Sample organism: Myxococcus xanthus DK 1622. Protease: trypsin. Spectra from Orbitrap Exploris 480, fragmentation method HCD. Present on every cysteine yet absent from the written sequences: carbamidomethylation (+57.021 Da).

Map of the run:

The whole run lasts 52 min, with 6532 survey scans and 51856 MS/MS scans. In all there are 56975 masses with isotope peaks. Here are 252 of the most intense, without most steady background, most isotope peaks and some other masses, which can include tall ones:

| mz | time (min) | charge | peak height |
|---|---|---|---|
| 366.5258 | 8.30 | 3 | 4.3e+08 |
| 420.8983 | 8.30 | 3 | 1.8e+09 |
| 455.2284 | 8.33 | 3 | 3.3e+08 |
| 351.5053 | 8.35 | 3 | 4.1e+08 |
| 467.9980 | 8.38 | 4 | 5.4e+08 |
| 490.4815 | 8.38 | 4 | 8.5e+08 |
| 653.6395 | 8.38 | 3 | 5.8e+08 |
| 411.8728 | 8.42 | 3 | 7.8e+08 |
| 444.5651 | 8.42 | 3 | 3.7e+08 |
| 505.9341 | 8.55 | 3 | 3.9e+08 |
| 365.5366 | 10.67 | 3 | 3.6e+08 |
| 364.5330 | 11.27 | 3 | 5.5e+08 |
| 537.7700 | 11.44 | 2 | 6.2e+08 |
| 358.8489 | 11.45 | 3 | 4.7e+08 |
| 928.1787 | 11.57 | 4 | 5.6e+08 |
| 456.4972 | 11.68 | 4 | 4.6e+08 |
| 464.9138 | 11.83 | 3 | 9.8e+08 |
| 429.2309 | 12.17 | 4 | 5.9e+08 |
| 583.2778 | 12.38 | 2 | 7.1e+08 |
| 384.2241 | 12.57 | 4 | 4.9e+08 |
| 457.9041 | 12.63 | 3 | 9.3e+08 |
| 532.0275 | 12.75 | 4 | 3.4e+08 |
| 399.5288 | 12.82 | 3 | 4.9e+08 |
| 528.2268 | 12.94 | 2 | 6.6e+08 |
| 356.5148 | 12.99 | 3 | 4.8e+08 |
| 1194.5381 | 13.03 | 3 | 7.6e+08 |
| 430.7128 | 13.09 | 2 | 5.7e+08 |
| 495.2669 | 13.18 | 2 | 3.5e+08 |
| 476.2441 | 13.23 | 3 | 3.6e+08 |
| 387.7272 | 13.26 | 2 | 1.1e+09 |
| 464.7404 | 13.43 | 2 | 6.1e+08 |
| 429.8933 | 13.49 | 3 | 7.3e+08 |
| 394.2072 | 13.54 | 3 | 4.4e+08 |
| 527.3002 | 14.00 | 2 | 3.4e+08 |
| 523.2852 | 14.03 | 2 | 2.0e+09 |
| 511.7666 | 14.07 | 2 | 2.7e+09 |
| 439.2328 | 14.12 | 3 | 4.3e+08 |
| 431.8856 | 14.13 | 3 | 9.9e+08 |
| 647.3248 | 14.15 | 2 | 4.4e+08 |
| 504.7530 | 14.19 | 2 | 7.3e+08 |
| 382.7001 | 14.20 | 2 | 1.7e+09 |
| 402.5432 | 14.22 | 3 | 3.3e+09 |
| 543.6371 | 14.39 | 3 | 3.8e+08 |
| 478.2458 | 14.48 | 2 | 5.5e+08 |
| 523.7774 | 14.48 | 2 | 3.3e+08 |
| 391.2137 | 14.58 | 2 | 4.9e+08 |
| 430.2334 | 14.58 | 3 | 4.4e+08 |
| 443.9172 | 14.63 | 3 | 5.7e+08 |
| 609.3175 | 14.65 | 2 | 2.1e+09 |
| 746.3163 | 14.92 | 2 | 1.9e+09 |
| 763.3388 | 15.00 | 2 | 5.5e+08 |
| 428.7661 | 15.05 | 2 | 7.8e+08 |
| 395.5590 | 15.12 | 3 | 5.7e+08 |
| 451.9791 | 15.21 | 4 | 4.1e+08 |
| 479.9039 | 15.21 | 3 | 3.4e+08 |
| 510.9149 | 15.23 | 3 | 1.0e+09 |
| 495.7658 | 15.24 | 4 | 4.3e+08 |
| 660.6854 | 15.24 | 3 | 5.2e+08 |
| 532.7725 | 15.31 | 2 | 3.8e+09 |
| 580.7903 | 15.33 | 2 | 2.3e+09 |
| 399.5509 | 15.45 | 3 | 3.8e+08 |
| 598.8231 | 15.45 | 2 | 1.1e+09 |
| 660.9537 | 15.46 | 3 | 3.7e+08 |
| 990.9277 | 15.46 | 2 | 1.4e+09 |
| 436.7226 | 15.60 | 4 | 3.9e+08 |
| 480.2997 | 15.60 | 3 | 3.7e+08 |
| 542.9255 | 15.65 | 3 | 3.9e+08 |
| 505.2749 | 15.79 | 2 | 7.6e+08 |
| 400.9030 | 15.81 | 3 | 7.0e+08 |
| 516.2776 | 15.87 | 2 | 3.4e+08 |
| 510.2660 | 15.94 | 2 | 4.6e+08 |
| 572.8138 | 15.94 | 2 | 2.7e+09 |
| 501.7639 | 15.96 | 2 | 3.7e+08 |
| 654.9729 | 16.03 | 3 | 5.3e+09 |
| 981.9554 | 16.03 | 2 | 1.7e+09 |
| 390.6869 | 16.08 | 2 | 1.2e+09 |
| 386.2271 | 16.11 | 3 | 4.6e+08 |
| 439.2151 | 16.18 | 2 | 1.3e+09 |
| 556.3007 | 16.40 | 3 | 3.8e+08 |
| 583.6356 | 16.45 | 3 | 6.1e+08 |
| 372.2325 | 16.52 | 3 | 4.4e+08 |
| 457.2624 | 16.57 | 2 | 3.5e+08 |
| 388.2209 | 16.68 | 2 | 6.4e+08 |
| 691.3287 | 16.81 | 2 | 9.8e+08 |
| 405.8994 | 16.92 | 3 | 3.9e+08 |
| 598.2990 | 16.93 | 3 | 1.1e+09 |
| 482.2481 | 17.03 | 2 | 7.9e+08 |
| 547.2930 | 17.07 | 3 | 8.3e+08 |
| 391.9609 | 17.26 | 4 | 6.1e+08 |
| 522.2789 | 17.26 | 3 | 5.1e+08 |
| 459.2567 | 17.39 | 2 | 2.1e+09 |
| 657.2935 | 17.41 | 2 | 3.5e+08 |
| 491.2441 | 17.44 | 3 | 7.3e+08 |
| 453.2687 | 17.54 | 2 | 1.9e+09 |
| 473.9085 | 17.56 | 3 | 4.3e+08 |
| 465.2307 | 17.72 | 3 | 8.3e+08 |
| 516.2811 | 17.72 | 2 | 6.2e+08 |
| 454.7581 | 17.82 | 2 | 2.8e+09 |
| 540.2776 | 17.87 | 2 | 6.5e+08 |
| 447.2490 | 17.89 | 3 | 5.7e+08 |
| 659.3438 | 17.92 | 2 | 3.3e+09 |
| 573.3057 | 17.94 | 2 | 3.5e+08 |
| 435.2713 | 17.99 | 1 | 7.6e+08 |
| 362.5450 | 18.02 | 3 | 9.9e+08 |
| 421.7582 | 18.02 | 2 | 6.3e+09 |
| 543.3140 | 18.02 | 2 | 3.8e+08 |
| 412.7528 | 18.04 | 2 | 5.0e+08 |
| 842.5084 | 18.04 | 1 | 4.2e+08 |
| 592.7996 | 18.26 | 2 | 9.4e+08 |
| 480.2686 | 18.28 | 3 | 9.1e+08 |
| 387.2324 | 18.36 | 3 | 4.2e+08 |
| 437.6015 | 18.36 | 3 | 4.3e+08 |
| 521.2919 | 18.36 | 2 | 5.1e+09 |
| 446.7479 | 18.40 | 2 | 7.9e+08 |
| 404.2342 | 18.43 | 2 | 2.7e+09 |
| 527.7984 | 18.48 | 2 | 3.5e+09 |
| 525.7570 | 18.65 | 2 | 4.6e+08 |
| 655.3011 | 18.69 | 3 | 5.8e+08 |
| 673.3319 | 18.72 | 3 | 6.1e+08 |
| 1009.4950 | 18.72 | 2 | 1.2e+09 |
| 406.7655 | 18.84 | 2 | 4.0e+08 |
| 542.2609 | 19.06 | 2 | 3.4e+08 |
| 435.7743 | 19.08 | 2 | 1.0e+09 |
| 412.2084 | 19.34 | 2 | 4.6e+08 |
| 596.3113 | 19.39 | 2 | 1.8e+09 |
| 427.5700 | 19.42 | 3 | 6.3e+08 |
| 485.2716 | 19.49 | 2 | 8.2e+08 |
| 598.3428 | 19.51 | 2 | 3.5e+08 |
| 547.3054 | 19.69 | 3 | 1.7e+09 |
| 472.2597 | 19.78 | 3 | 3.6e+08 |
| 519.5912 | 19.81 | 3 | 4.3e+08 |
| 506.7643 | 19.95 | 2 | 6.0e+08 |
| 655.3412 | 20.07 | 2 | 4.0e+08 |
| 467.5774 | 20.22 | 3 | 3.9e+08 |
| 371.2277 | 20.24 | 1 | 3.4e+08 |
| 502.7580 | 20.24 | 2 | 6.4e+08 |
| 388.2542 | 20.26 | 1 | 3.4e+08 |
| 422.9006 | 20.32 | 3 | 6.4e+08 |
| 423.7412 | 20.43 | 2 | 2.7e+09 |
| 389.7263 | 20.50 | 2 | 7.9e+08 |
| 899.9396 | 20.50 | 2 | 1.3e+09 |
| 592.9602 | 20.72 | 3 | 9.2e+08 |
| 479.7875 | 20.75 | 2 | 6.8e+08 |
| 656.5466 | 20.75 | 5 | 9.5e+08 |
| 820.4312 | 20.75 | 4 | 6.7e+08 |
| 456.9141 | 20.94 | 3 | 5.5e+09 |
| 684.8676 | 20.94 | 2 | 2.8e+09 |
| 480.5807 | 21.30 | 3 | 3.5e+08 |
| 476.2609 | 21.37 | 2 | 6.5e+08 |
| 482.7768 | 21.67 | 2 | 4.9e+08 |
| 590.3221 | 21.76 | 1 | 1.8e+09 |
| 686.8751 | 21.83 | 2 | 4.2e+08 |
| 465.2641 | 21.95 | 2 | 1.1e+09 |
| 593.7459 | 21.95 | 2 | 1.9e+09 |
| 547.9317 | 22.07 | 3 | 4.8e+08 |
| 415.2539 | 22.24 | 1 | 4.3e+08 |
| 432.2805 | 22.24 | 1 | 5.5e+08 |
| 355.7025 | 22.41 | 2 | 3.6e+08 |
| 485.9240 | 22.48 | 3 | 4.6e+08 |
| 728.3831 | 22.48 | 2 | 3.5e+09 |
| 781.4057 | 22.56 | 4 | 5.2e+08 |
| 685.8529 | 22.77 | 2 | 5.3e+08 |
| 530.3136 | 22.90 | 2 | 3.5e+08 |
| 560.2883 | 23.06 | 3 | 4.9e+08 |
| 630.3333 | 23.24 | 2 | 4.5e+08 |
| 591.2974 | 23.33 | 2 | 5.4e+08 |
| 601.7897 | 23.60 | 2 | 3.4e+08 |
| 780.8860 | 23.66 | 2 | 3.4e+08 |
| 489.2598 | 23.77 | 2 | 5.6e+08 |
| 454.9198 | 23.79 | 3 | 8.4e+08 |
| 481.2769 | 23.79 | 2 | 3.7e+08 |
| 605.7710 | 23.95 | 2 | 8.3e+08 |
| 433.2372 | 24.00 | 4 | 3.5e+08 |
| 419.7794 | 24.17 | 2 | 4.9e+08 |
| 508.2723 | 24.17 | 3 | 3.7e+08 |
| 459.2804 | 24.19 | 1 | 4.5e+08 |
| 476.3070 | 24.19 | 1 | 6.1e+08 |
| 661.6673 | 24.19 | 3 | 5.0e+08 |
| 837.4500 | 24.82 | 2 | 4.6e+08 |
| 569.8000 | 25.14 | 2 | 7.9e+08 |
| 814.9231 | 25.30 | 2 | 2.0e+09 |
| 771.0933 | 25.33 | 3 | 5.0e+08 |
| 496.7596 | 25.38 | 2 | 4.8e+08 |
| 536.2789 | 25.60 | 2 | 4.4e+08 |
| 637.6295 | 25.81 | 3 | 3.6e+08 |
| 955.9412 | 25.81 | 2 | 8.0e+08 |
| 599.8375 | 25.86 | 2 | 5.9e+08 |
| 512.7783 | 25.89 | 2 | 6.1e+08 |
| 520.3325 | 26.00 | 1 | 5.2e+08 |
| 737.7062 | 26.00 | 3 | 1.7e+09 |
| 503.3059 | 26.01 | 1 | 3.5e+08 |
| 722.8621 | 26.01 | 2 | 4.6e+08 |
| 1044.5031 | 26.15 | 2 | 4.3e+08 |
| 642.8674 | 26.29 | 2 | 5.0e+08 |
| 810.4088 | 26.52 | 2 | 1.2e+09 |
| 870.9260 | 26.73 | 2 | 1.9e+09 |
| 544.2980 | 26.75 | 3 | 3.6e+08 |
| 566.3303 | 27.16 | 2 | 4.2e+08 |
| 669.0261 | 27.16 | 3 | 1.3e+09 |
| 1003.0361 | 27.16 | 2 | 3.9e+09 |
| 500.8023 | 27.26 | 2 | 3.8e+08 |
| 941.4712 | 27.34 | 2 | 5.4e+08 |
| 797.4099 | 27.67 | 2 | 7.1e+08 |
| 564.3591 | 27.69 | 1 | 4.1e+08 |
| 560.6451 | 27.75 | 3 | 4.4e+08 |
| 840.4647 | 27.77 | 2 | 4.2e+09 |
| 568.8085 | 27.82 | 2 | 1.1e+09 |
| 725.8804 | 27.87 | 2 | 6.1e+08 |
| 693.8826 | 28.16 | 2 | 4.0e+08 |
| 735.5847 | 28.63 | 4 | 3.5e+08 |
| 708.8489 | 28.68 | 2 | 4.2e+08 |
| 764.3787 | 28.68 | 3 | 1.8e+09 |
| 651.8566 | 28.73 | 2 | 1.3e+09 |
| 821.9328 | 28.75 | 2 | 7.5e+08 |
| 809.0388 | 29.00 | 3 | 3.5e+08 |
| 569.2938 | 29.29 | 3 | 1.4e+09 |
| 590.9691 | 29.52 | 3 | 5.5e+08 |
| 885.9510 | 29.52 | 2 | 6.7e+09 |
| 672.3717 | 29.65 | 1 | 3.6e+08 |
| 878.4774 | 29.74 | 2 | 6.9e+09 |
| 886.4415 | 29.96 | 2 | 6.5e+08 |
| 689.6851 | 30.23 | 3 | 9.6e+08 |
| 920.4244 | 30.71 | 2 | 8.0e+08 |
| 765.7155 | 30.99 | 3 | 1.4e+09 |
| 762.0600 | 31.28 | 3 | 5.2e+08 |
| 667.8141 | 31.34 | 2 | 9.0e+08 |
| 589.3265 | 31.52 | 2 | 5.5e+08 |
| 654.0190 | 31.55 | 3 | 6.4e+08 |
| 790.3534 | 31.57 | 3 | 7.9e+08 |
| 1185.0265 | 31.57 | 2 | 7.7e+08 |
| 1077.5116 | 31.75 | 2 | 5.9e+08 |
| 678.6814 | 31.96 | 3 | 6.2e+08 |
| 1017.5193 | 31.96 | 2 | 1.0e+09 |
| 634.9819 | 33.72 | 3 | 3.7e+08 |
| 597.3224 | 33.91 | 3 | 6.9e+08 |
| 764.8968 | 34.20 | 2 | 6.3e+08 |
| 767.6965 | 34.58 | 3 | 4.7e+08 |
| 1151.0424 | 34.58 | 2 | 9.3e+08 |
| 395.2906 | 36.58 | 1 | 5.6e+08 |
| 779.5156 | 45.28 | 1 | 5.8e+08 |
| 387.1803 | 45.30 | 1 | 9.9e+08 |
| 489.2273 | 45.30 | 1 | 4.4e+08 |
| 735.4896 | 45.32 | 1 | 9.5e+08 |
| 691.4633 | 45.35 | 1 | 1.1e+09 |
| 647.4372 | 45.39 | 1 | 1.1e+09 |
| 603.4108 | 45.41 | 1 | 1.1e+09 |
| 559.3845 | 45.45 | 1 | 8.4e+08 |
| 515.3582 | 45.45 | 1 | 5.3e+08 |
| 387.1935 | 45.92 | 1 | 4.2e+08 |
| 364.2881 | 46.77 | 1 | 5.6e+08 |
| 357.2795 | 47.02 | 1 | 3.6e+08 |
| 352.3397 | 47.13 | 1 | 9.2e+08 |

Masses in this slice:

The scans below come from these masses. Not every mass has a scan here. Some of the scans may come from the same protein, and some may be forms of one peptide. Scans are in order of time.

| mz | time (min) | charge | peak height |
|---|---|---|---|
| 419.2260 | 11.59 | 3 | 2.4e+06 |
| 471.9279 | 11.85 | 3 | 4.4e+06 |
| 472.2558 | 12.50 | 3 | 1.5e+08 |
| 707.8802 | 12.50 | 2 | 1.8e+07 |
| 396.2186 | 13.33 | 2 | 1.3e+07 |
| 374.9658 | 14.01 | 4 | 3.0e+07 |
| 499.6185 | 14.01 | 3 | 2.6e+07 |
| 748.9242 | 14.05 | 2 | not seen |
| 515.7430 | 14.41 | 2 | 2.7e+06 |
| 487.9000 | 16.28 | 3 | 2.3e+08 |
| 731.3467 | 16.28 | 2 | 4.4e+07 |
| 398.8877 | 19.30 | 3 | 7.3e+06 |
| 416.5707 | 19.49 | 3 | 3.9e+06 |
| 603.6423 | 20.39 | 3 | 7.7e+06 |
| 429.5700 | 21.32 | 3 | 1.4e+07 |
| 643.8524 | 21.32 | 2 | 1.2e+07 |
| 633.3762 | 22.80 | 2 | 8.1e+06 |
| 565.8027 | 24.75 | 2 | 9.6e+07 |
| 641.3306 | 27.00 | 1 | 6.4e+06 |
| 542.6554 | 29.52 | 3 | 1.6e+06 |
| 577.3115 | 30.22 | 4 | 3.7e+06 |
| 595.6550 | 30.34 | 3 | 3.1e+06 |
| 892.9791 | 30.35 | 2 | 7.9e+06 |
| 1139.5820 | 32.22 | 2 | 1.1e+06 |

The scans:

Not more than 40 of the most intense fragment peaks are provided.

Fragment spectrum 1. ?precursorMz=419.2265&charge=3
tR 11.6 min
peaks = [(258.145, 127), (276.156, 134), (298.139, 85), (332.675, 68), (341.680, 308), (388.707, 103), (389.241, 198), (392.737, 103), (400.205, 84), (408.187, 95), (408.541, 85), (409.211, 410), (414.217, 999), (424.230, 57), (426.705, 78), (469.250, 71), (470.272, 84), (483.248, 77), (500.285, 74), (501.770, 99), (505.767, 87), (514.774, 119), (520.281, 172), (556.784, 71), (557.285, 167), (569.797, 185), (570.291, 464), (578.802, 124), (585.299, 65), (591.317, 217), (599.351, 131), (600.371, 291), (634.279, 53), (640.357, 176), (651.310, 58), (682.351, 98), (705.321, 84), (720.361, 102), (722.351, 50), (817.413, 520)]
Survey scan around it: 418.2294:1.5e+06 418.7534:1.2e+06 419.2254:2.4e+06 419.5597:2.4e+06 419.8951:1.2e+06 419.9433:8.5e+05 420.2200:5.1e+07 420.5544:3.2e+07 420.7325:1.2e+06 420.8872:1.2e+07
Putative IDs:
#1 VQEDGKVRPLD [99%]
From: Co-chaperonin GroES (groES, Q1D2S2)
Assignments:
mz,ion
392.737,y7++
500.285,y4
505.767,y9-H2O++
514.774,y9++
569.797,y10-H2O++
570.291,y10-NH3++
578.802,y10++
599.351,y5

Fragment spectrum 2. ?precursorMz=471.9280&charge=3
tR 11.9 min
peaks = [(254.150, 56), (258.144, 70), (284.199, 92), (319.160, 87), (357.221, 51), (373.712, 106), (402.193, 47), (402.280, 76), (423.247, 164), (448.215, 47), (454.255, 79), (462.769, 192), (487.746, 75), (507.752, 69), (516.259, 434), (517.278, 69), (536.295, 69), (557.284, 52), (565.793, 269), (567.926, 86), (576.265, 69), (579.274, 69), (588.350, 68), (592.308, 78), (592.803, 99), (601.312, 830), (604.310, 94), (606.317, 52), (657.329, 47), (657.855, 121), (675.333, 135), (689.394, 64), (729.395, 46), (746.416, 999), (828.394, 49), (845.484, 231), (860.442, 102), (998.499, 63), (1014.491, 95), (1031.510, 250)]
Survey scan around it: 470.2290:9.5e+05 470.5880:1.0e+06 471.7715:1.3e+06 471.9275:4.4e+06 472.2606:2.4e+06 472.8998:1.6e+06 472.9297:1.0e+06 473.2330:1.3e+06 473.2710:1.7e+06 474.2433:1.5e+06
Putative IDs:
#1 VIAVGNGKVQEDGK [99%]
From: Co-chaperonin GroES (groES, Q1D2S2)
Assignments:
mz,ion
284.199,b3
319.160,y3
487.746,y9++
507.752,y10-NH3++
516.259,y10++
557.284,y11-NH3++
565.793,y11++
576.265,y5
592.308,y12-H2O++
592.803,y12-NH3++
601.312,y12++
657.329,y6-H2O
657.855,y13++
675.333,y6
860.442,y8
1014.491,y10-NH3
1031.510,y10

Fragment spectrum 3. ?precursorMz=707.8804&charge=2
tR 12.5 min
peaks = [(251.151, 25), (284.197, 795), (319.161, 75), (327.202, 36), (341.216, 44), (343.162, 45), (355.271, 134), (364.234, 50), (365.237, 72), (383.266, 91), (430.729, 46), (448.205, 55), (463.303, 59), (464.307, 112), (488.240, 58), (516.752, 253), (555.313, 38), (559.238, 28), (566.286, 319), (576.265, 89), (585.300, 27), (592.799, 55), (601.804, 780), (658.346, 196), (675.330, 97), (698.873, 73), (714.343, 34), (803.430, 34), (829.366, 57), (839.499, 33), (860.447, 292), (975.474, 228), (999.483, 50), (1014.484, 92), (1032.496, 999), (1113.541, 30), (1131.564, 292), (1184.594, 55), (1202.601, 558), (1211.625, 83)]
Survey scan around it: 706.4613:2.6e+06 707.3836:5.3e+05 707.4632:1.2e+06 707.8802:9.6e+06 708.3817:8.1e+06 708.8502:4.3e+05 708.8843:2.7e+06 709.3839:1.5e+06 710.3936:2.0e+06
Compared with scan 2, this peptide measures about 0.98 Da heavier. The peaks in common include that scan's b3, y3, y5, y6 and y8. Shifted by that mass, divided by the ion's charge: scan 2's y9++ to 488.240, y10 to 1032.496, y10++ to 516.752, y11++ to 566.286, y12++ to 601.804.
Putative IDs:
#1 VIAVGN(+0.98)GKVQEDGK [99%]
From: Co-chaperonin GroES (groES, Q1D2S2)
Assignments:
mz,ion
284.197,b3
319.161,y3
341.216,internal-IAVG
343.162,internal-AVGN(+0.98)
355.271,a4
383.266,b4
430.729,y8++
448.205,y4
488.240,y9++
516.752,y10++
555.313,b6
559.238,y5-NH3
566.286,y11++
576.265,y5
592.799,y12-H2O++
601.804,y12++
658.346,y13++
675.330,y6
698.873,p-H2O++
803.430,y7
839.499,b9
860.447,y8
975.474,y9
1014.484,y10-H2O
1032.496,y10
1131.564,y11
1184.594,y12-H2O
1202.601,y12
1211.625,b12

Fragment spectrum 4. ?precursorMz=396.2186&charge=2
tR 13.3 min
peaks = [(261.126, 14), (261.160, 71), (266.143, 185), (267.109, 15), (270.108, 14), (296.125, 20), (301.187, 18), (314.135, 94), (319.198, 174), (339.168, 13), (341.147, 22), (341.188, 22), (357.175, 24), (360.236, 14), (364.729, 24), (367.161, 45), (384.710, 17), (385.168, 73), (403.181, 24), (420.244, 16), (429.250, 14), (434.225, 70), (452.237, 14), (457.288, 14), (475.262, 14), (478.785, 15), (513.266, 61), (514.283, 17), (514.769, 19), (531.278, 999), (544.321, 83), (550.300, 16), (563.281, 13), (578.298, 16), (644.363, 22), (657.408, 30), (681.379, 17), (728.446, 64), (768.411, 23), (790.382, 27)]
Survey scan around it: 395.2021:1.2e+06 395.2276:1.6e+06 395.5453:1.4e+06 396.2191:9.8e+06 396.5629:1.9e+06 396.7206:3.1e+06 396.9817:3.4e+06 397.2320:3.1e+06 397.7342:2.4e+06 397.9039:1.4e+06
Putative IDs:
#1 FIPDTAK [98%]
From: Co-chaperonin GroES (groES, Q1D2S2)
Assignments:
mz,ion
261.160,b2
266.143,y5++
296.125,internal-PDT-H2O
301.187,y3-H2O
314.135,internal-PDT
319.198,y3
434.225,y4
513.266,y5-H2O
531.278,y5
644.363,y6

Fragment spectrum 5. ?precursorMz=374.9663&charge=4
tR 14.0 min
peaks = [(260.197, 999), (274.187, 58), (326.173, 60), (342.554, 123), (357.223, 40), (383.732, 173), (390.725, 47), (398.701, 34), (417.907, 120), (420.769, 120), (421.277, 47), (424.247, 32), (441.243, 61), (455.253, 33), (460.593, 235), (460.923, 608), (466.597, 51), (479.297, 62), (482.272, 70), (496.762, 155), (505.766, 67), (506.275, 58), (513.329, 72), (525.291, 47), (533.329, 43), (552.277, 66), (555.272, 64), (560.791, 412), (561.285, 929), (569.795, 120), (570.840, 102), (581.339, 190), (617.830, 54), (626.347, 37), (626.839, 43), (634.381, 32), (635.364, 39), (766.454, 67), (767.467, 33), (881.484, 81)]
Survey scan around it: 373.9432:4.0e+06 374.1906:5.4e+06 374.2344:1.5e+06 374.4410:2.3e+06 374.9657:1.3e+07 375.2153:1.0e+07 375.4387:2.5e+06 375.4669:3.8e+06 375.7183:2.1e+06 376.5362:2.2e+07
Putative IDs:
#1 VQEDGKVRPLDIK [99%]
From: Co-chaperonin GroES (groES, Q1D2S2)
Assignments:
mz,ion
260.197,y2
326.173,internal-PLD
342.554,y9+++
420.769,y7++
466.597,y12+++
482.272,internal-RPLD
496.762,b9-NH3++
513.329,y9++
570.840,y10++
635.364,y11++

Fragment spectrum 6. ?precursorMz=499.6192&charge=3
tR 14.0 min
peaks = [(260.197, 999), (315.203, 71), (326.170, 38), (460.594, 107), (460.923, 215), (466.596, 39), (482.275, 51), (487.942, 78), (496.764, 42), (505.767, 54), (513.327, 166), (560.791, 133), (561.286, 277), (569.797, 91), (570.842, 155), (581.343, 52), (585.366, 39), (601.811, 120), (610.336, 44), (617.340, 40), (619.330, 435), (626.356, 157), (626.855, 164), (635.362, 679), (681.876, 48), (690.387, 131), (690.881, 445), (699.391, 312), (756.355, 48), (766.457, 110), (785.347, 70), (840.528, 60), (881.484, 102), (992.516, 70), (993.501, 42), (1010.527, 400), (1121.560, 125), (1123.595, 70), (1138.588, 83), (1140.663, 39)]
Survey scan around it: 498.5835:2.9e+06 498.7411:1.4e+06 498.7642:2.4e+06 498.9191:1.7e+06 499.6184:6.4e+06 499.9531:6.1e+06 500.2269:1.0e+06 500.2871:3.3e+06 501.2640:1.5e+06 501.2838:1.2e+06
Same neutral mass as scan 5, in a different charge state and at about the same time. The peaks in common include that scan's y2, y9++, y10++, y11++ and y12+++.
Putative IDs:
#1 VQEDGKVRPLDIK [99%]
From: Co-chaperonin GroES (groES, Q1D2S2)
Assignments:
mz,ion
260.197,y2
326.170,internal-PLD
466.596,y12+++
482.275,internal-RPLD
496.764,b9-NH3++
513.327,y9++
570.842,y10++
585.366,y5
619.330,b11++
626.356,y11-H2O++
626.855,y11-NH3++
635.362,y11++
690.387,y12-H2O++
690.881,y12-NH3++
699.391,y12++
840.528,y7
992.516,b9-NH3
1140.663,y10

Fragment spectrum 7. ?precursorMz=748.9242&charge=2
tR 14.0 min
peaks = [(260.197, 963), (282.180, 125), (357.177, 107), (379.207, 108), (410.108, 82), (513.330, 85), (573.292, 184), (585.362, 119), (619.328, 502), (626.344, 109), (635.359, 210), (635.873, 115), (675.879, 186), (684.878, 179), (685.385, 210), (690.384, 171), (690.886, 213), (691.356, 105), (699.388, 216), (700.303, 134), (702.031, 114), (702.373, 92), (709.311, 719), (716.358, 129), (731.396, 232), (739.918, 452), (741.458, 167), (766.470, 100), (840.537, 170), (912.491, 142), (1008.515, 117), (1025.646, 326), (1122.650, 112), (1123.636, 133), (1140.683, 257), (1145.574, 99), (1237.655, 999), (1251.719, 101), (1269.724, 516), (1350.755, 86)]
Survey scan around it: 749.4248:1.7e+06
The same neutral mass as scan 6, at another charge and at about the same time. Recurring here: scan 6's b11++, y2, y5, y7, y9++, y10, y11++ and y12++.
Putative IDs:
#1 VQEDGKVRPLDIK [99%]
From: Co-chaperonin GroES (groES, Q1D2S2)
Assignments:
mz,ion
260.197,y2
357.177,b3
513.330,y9++
585.362,y5
619.328,b11++
626.344,y11-H2O++
635.359,y11++
675.879,b12++
690.384,y12-H2O++
690.886,y12-NH3++
699.388,y12++
739.918,p-H2O++
741.458,y6
840.537,y7
912.491,b8
1025.646,y9
1122.650,y10-H2O
1123.636,y10-NH3
1140.683,y10
1237.655,b11
1251.719,y11-H2O
1269.724,y11
1350.755,b12

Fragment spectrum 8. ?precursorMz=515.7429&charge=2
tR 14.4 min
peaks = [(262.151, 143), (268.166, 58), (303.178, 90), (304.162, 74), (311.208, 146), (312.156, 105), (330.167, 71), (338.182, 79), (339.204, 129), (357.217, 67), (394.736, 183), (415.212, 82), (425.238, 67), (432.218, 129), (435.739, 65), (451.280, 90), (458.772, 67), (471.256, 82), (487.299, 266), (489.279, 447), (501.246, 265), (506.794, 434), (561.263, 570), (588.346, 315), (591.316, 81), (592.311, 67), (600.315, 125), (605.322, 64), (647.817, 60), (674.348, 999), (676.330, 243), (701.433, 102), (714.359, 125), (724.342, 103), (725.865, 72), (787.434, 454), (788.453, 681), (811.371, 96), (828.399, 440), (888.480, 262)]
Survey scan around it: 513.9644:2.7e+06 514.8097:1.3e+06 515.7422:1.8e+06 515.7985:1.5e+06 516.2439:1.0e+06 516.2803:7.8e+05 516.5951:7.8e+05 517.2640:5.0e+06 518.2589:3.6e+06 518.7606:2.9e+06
Putative IDs:
#1 AMNNVYYR [90%]
From: Alkyl hydroperoxide reductase AhpD (ahpD, Q1DC08)
Assignments:
mz,ion
338.182,y2
501.246,y3
600.315,y4
714.359,y5
811.371,y6-NH3
828.399,y6

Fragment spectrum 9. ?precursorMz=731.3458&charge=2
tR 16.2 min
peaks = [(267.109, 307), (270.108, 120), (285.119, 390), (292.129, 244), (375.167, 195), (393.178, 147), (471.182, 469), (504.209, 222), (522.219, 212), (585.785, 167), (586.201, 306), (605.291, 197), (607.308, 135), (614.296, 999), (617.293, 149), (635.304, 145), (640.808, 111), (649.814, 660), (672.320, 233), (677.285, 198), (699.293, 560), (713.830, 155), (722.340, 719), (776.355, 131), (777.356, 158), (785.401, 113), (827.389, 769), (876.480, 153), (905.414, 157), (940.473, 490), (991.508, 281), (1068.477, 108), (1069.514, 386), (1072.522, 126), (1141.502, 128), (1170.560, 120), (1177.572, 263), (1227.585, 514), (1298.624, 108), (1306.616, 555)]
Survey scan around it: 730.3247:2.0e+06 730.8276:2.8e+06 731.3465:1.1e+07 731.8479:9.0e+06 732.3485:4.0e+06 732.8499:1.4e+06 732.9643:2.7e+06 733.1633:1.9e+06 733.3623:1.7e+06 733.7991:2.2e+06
Putative IDs:
#1 YAGTEIKLDGEEH [99%]
From: Co-chaperonin GroES (groES, Q1D2S2)
Assignments:
mz,ion
267.109,y2-H2O
285.119,y2
292.129,b3
375.167,b4-H2O
393.178,b4
471.182,y4
504.209,b5-H2O
522.219,b5
585.785,y10++
605.291,y11-H2O++
607.308,a6
614.296,y11++
617.293,b6-H2O
635.304,b6
640.808,y12-H2O++
649.814,y12++
699.293,y6
722.340,p-H2O++
827.389,y7
876.480,b8
940.473,y8
991.508,b9
1069.514,y9
1170.560,y10
1177.572,b11
1227.585,y11
1298.624,y12
1306.616,b12

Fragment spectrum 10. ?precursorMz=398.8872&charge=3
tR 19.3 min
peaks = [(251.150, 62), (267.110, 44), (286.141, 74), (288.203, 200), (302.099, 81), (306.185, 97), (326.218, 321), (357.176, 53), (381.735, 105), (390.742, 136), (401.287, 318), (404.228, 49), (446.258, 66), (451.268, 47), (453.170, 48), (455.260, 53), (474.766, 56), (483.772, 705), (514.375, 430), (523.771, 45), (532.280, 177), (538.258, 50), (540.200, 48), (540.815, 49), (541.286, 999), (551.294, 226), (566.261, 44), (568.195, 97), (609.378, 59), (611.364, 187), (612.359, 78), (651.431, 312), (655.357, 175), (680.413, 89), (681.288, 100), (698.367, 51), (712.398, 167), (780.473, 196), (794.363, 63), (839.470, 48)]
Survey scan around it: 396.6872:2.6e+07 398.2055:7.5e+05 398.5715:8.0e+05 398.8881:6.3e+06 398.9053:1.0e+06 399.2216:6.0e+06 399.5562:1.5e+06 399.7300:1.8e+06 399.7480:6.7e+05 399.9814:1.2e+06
Putative IDs:
#1 LDGEEHLILR [99%]
From: Co-chaperonin GroES (groES, Q1D2S2)
Assignments:
mz,ion
251.150,internal-HL
267.110,internal-EH
286.141,b3
288.203,y2
302.099,internal-DGE
326.218,y5++
381.735,y6-H2O++
390.742,y6++
401.287,y3
446.258,y7-H2O++
453.170,internal-GEEH
455.260,y7++
474.766,y8-H2O++
483.772,y8++
514.375,y4
532.280,y9-H2O++
541.286,y9++
651.431,y5
681.288,b6
780.473,y6
794.363,b7

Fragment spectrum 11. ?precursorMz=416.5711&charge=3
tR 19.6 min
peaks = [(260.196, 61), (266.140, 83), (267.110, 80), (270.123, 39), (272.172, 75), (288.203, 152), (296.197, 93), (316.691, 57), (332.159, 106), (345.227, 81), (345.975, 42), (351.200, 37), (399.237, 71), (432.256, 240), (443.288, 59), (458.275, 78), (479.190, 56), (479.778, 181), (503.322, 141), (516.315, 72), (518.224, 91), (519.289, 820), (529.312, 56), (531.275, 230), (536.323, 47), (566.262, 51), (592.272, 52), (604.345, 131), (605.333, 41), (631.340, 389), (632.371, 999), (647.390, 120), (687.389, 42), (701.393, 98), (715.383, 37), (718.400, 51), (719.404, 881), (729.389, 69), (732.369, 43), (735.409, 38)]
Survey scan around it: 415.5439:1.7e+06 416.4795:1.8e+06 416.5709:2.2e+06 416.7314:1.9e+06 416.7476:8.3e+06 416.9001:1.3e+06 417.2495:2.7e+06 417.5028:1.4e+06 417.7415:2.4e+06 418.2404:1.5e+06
Putative IDs:
#1 TKGGLFIPDTAK [60%]
From: Co-chaperonin GroES (groES, Q1D2S2), if the peptide is right
Assignments:
mz,ion
266.140,y5++
399.237,b8-NH3++
531.275,y5
604.345,b6

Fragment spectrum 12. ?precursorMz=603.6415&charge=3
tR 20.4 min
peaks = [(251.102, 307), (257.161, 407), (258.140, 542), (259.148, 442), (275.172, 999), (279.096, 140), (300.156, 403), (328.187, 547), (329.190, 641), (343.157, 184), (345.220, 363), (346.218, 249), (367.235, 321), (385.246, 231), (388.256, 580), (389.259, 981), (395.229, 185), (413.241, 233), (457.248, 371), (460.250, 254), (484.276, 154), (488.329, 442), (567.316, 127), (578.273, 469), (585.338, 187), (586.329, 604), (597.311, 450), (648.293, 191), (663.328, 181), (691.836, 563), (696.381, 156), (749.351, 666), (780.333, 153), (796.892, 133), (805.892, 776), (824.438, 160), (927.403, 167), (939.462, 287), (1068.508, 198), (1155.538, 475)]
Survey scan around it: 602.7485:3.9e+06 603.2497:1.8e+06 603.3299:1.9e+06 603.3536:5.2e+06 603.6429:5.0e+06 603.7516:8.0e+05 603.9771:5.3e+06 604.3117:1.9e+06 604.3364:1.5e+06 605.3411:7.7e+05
Putative IDs:
#1 VVLDGGLSEDQVHDAVR [99%]
From: Alkyl hydroperoxide reductase AhpD (ahpD, Q1DC08)
Assignments:
mz,ion
257.161,y2-NH3
328.187,internal-VLD
460.250,y4
484.276,b5
578.273,y10++
597.311,y5
663.328,y12++
691.836,y13++
696.381,y6
749.351,y14++
796.892,y15-H2O++
805.892,y15++
824.438,y7
939.462,y8
1068.508,y9
1155.538,y10

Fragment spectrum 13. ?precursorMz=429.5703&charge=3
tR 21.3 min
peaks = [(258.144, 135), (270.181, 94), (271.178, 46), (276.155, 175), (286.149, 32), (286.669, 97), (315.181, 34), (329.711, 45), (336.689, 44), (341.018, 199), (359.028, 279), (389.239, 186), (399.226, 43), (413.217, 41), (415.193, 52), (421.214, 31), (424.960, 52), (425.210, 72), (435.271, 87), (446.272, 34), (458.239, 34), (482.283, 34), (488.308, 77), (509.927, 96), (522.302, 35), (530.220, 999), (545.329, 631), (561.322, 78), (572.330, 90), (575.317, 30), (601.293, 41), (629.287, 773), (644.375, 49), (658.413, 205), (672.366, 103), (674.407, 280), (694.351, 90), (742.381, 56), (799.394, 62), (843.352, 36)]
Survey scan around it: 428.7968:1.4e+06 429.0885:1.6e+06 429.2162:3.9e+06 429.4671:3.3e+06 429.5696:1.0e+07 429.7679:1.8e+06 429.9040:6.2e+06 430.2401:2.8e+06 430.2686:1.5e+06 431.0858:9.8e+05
Putative IDs:
#1 REEDVLGVIEK [99%]
From: Co-chaperonin GroES (groES, Q1D2S2)
Assignments:
mz,ion
258.144,y2-H2O
270.181,internal-VLG
276.155,y2
286.149,b2
329.711,y6++
389.239,y3
399.226,internal-GVIE
415.193,b3
488.308,y4
530.220,b4
545.329,y5
601.293,a5
629.287,b5
658.413,y6
799.394,b7

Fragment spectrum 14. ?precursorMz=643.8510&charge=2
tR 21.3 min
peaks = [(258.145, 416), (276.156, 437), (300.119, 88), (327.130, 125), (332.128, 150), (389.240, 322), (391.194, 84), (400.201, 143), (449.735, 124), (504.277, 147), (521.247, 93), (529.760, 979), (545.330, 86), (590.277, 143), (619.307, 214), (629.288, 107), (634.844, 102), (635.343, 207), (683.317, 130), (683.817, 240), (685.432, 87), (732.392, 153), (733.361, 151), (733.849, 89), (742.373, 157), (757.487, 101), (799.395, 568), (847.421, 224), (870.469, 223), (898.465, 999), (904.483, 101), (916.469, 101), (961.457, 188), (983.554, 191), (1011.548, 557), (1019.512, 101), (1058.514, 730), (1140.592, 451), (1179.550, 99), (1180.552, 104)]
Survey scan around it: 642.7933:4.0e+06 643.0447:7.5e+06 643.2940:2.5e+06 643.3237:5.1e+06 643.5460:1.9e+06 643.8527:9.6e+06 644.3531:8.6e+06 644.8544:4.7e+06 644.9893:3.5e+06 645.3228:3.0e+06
The same neutral mass as scan 13, at another charge and at about the same time. The peaks in common include that scan's b5, b7, y2, y3 and y5.
Putative IDs:
#1 REEDVLGVIEK [99%]
From: Co-chaperonin GroES (groES, Q1D2S2)
Assignments:
mz,ion
258.145,y2-H2O
276.156,y2
389.240,y3
391.194,b7-H2O++
400.201,b7++
449.735,b8++
545.330,y5
629.288,b5
634.844,p-H2O++
635.343,p-NH3++
742.373,b6
757.487,y7
799.395,b7
870.469,a8
898.465,b8
983.554,a9
1011.548,b9
1140.592,b10

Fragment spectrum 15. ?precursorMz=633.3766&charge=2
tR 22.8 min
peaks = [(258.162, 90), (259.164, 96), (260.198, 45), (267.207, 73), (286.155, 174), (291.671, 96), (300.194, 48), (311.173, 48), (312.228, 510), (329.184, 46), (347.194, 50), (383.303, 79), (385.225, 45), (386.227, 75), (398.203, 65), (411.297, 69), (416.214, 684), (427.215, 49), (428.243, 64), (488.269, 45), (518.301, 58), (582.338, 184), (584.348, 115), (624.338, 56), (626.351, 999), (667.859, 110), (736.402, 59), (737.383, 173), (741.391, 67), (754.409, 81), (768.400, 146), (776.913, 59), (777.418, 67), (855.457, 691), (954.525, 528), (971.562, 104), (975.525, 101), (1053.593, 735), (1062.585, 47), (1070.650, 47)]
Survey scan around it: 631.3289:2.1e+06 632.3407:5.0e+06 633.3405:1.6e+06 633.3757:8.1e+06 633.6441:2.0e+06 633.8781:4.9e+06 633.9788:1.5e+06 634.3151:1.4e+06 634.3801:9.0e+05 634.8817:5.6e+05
Putative IDs:
#1 LVVVTQPLPDGK [99%]
From: Lipoprotein (MXAN_6521, Q1CY79)
Assignments:
mz,ion
300.194,internal-VVT
311.173,internal-VTQ-H2O
312.228,b3
329.184,internal-VTQ
383.303,a4
398.203,y4-H2O
411.297,b4
416.214,y4
518.301,y10-H2O++
626.351,y6
736.402,y7-H2O
737.383,y7-NH3
754.409,y7
855.457,y8
954.525,y9
1053.593,y10

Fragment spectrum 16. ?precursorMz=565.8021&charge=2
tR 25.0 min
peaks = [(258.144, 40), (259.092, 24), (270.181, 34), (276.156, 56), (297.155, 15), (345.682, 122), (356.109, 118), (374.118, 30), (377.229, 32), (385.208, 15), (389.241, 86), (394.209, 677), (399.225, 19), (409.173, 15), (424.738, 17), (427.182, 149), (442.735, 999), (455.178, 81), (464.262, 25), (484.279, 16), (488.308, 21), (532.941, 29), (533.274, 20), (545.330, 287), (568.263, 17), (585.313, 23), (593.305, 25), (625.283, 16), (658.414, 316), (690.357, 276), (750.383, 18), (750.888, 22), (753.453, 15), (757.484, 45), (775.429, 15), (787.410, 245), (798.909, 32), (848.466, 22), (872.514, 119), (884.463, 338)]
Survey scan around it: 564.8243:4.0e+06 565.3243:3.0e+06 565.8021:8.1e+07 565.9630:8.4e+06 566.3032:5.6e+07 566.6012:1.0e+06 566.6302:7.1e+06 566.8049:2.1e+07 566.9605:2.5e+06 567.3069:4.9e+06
Compared with scan 14, the neutral mass is about 156.10 Da lighter. Shared peaks include scan 14's y2, y3, y5 and y7.
Putative IDs:
#1 EEDVLGVIEK [99%]
From: Co-chaperonin GroES (groES, Q1D2S2)
Assignments:
mz,ion
258.144,y2-H2O
259.092,b2
270.181,internal-VLG
276.156,y2
356.109,b3-H2O
374.118,b3
385.208,internal-DVLG
389.241,y3
399.225,internal-GVIE
455.178,b4-H2O
488.308,y4
545.330,y5
568.263,b5-H2O
625.283,b6-H2O
658.414,y6
757.484,y7
872.514,y8

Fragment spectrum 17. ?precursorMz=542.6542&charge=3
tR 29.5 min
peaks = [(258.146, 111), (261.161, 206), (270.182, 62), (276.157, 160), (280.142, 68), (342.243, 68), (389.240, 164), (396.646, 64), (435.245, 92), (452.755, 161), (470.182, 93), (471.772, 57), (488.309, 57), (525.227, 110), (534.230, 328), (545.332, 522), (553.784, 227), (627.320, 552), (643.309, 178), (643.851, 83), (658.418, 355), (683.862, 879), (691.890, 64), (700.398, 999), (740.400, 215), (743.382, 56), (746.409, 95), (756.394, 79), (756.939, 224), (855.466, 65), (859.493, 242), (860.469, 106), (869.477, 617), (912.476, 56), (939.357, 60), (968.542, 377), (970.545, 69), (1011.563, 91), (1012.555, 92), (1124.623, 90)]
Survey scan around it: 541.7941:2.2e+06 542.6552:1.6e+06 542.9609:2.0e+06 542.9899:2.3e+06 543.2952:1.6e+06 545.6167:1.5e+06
Against scan 13, the neutral mass is about 339.25 Da heavier. Shared peaks include that scan's y2, y3, y4, y5 and y6. Moved by the same mass: that scan's b4 to 869.477 (b7 here), b5 to 968.542 (b8 here).
Putative IDs:
#1 LILREEDVLGVIEK [99%]
From: Co-chaperonin GroES (groES, Q1D2S2)
Assignments:
mz,ion
258.146,y2-H2O
270.182,internal-VLG
276.157,y2
389.240,y3
435.245,b7++
488.309,y4
545.332,y5
643.851,y11++
658.418,y6
691.890,y12-NH3++
700.398,y12++
756.939,y13++
869.477,b7
968.542,b8

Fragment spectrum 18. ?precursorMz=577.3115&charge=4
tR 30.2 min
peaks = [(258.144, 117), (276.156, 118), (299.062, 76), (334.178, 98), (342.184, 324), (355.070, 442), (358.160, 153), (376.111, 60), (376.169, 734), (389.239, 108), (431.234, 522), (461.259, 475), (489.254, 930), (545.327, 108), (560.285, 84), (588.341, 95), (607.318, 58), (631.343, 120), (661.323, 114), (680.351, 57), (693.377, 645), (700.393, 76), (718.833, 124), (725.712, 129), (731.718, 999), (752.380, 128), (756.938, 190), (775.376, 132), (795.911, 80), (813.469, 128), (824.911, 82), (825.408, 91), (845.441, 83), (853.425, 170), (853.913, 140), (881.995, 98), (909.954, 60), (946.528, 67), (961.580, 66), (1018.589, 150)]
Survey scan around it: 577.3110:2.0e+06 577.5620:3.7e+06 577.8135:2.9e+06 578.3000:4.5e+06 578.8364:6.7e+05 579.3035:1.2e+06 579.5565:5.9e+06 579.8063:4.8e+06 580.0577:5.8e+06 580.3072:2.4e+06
Against scan 17, the neutral mass is about 680.28 Da heavier. The peaks in common include that scan's y2, y3, y5, y12++ and y13++. Moved by the same mass, divided by the ion's charge: that scan's b7++ to 775.376 (b13++ here).
Putative IDs:
#1 LDGEEHLILREEDVLGVIEK [99%]
From: Co-chaperonin GroES (groES, Q1D2S2)
Assignments:
mz,ion
258.144,a3
276.156,y2
389.239,y3
545.327,y5
588.341,y15+++
631.343,y16+++
693.377,y18+++
700.393,y12++
731.718,y19+++
756.938,y13++
775.376,b13++
813.469,y14++
824.911,b14++
825.408,b14++ isotope
881.995,y15++
909.954,b16++
946.528,y16++

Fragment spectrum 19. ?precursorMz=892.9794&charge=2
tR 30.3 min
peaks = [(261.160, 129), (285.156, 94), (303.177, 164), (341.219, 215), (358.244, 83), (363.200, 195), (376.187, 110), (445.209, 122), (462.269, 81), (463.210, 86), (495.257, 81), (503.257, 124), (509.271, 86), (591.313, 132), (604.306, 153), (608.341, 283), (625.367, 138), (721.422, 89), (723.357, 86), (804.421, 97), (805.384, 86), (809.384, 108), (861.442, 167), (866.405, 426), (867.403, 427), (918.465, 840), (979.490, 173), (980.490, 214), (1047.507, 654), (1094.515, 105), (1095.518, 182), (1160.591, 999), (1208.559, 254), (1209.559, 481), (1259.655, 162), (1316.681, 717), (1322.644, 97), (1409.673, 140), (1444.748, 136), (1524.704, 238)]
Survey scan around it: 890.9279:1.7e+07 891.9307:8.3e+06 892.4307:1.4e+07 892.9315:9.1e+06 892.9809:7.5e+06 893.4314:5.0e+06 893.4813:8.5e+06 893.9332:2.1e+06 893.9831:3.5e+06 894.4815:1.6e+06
Putative IDs:
#1 LNLQGVLEGGSLTAEQR [99%]
From: Alkyl hydroperoxide reductase AhpD (ahpD, Q1DC08)
Assignments:
mz,ion
285.156,internal-QGV
303.177,y2
341.219,b3
503.257,y4
509.271,b5-NH3
604.306,y5
608.341,b6-NH3
625.367,b6
721.422,b7-NH3
804.421,y7
861.442,y8
918.465,y9
1047.507,y10
1160.591,y11
1259.655,y12
1316.681,y13
1444.748,y14
Further peaks fit a co-eluting peptide: IFDSLNDLGSMEVSTR, charge 2, m/z 892.43; its peaks: b2 261.160, y3 363.200, b3 376.187, y4 462.269, y5 591.313, y7 809.384, y8 866.405, y9 979.490, y10 1094.515, y11 1208.559

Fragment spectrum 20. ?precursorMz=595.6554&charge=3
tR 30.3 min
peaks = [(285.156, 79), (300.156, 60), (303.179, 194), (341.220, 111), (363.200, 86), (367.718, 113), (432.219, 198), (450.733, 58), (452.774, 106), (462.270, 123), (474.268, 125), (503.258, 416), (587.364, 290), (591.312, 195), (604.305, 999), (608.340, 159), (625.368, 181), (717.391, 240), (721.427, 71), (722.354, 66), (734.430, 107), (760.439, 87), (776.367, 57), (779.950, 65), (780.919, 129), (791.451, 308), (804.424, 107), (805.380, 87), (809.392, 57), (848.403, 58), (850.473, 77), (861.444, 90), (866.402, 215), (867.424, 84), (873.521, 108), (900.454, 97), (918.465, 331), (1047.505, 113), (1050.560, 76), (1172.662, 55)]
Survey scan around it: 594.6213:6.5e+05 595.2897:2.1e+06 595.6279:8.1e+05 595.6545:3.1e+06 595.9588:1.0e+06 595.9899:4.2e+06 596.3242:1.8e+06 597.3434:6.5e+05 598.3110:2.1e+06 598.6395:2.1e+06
Same neutral mass as scan 19, at another charge and at about the same time. The peaks in common include that scan's b6, y2, y4, y5, y7, y8, y9 and y10.
Putative IDs:
#1 LNLQGVLEGGSLTAEQR [99%]
From: Alkyl hydroperoxide reductase AhpD (ahpD, Q1DC08)
Assignments:
mz,ion
285.156,internal-QGV
300.156,internal-LEG
303.179,y2
341.220,b3
432.219,y3
450.733,y9-H2O++
503.258,y4
604.305,y5
608.340,b6-NH3
625.368,b6
717.391,y6
721.427,b7-NH3
804.424,y7
850.473,b8-NH3
861.444,y8
900.454,y9-H2O
918.465,y9
1047.505,y10
1050.560,b11-H2O
Further peaks fit a co-eluting peptide: IFDSLNDLGSMEVSTR, charge 3, m/z 595.29; its peaks: y3 363.200, y4 462.270, y5 591.312, y6 722.354, y8 866.402

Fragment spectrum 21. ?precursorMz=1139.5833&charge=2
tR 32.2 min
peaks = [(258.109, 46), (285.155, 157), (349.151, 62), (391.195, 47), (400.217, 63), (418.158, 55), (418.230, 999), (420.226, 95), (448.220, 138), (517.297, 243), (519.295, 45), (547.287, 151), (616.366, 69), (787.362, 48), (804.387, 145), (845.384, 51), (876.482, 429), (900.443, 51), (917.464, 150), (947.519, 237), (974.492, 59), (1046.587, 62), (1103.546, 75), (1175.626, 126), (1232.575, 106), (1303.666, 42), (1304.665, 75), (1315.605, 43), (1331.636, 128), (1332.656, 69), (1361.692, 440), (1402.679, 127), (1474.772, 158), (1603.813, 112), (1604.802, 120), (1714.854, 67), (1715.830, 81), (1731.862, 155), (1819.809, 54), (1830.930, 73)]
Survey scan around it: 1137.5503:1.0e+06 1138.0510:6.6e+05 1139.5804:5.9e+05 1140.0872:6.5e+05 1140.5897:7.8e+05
Putative IDs:
#1 VGQYVQELGEEVAPYVVPSSK [99%]
From: Lipoprotein (MXAN_6521, Q1CY79)
Assignments:
mz,ion
258.109,internal-QE
285.155,b3
349.151,internal-GQY
391.195,internal-QYV
400.217,y4-H2O
418.230,y4
420.226,a4
448.220,b4
517.297,y5
547.287,b5
616.366,y6
787.362,b7-NH3
804.387,b7
876.482,y8
900.443,b8-NH3
917.464,b8
947.519,y9
974.492,b9
1046.587,y10
1103.546,b10
1175.626,y11
1232.575,b11
1304.665,y12
1331.636,b12
1361.692,y13
1402.679,b13
1474.772,y14
1603.813,y15
1714.854,y16-NH3
1731.862,y16
1830.930,y17

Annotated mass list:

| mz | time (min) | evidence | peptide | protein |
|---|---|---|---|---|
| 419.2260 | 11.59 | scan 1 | VQEDGKVRPLD | groES |
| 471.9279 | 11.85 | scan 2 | VIAVGNGKVQEDGK | groES |
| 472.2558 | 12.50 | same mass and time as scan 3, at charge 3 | VIAVGN(+0.98)GKVQEDGK | groES |
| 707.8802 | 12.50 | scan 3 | VIAVGN(+0.98)GKVQEDGK | groES |
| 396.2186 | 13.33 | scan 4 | FIPDTAK | groES |
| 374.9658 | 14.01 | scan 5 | VQEDGKVRPLDIK | groES |
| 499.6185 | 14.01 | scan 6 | VQEDGKVRPLDIK | groES |
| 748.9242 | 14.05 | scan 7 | VQEDGKVRPLDIK | groES |
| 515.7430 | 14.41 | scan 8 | AMNNVYYR | ahpD |
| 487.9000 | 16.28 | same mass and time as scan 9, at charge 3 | YAGTEIKLDGEEH | groES |
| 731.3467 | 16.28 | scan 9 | YAGTEIKLDGEEH | groES |
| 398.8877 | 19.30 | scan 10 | LDGEEHLILR | groES |
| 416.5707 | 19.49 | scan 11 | TKGGLFIPDTAK (uncertain) | groES, if the peptide is right |
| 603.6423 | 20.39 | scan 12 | VVLDGGLSEDQVHDAVR | ahpD |
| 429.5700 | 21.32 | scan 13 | REEDVLGVIEK | groES |
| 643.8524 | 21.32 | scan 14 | REEDVLGVIEK | groES |
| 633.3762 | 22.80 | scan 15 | LVVVTQPLPDGK | Lipoprotein (Q1CY79) |
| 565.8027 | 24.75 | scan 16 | EEDVLGVIEK | groES |
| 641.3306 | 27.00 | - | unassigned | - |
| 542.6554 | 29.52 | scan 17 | LILREEDVLGVIEK | groES |
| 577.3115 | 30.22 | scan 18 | LDGEEHLILREEDVLGVIEK | groES |
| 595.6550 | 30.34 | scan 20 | LNLQGVLEGGSLTAEQR | ahpD |
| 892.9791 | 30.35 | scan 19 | LNLQGVLEGGSLTAEQR | ahpD |
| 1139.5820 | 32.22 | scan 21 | VGQYVQELGEEVAPYVVPSSK | Lipoprotein (Q1CY79) |

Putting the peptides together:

- Scans 1, 2, 3, 4, 5, 6, 7, 9, 10, 13, 14, 16, 17 and 18: 10 peptides of Co-chaperonin GroES (groES, Q1D2S2). These scans cover residues 26-32, 40-60 and 70-96 of its 96 residues. Scan 11 may belong here too.
- Scans 8, 12, 19 and 20: 3 peptides of Alkyl hydroperoxide reductase AhpD (ahpD, Q1DC08). These scans cover residues 20-36, 82-89 and 144-160 of its 174 residues.
- Scans 15 and 21: 2 peptides of Lipoprotein (MXAN_6521, Q1CY79). These scans cover residues 40-51 and 151-171 of its 198 residues.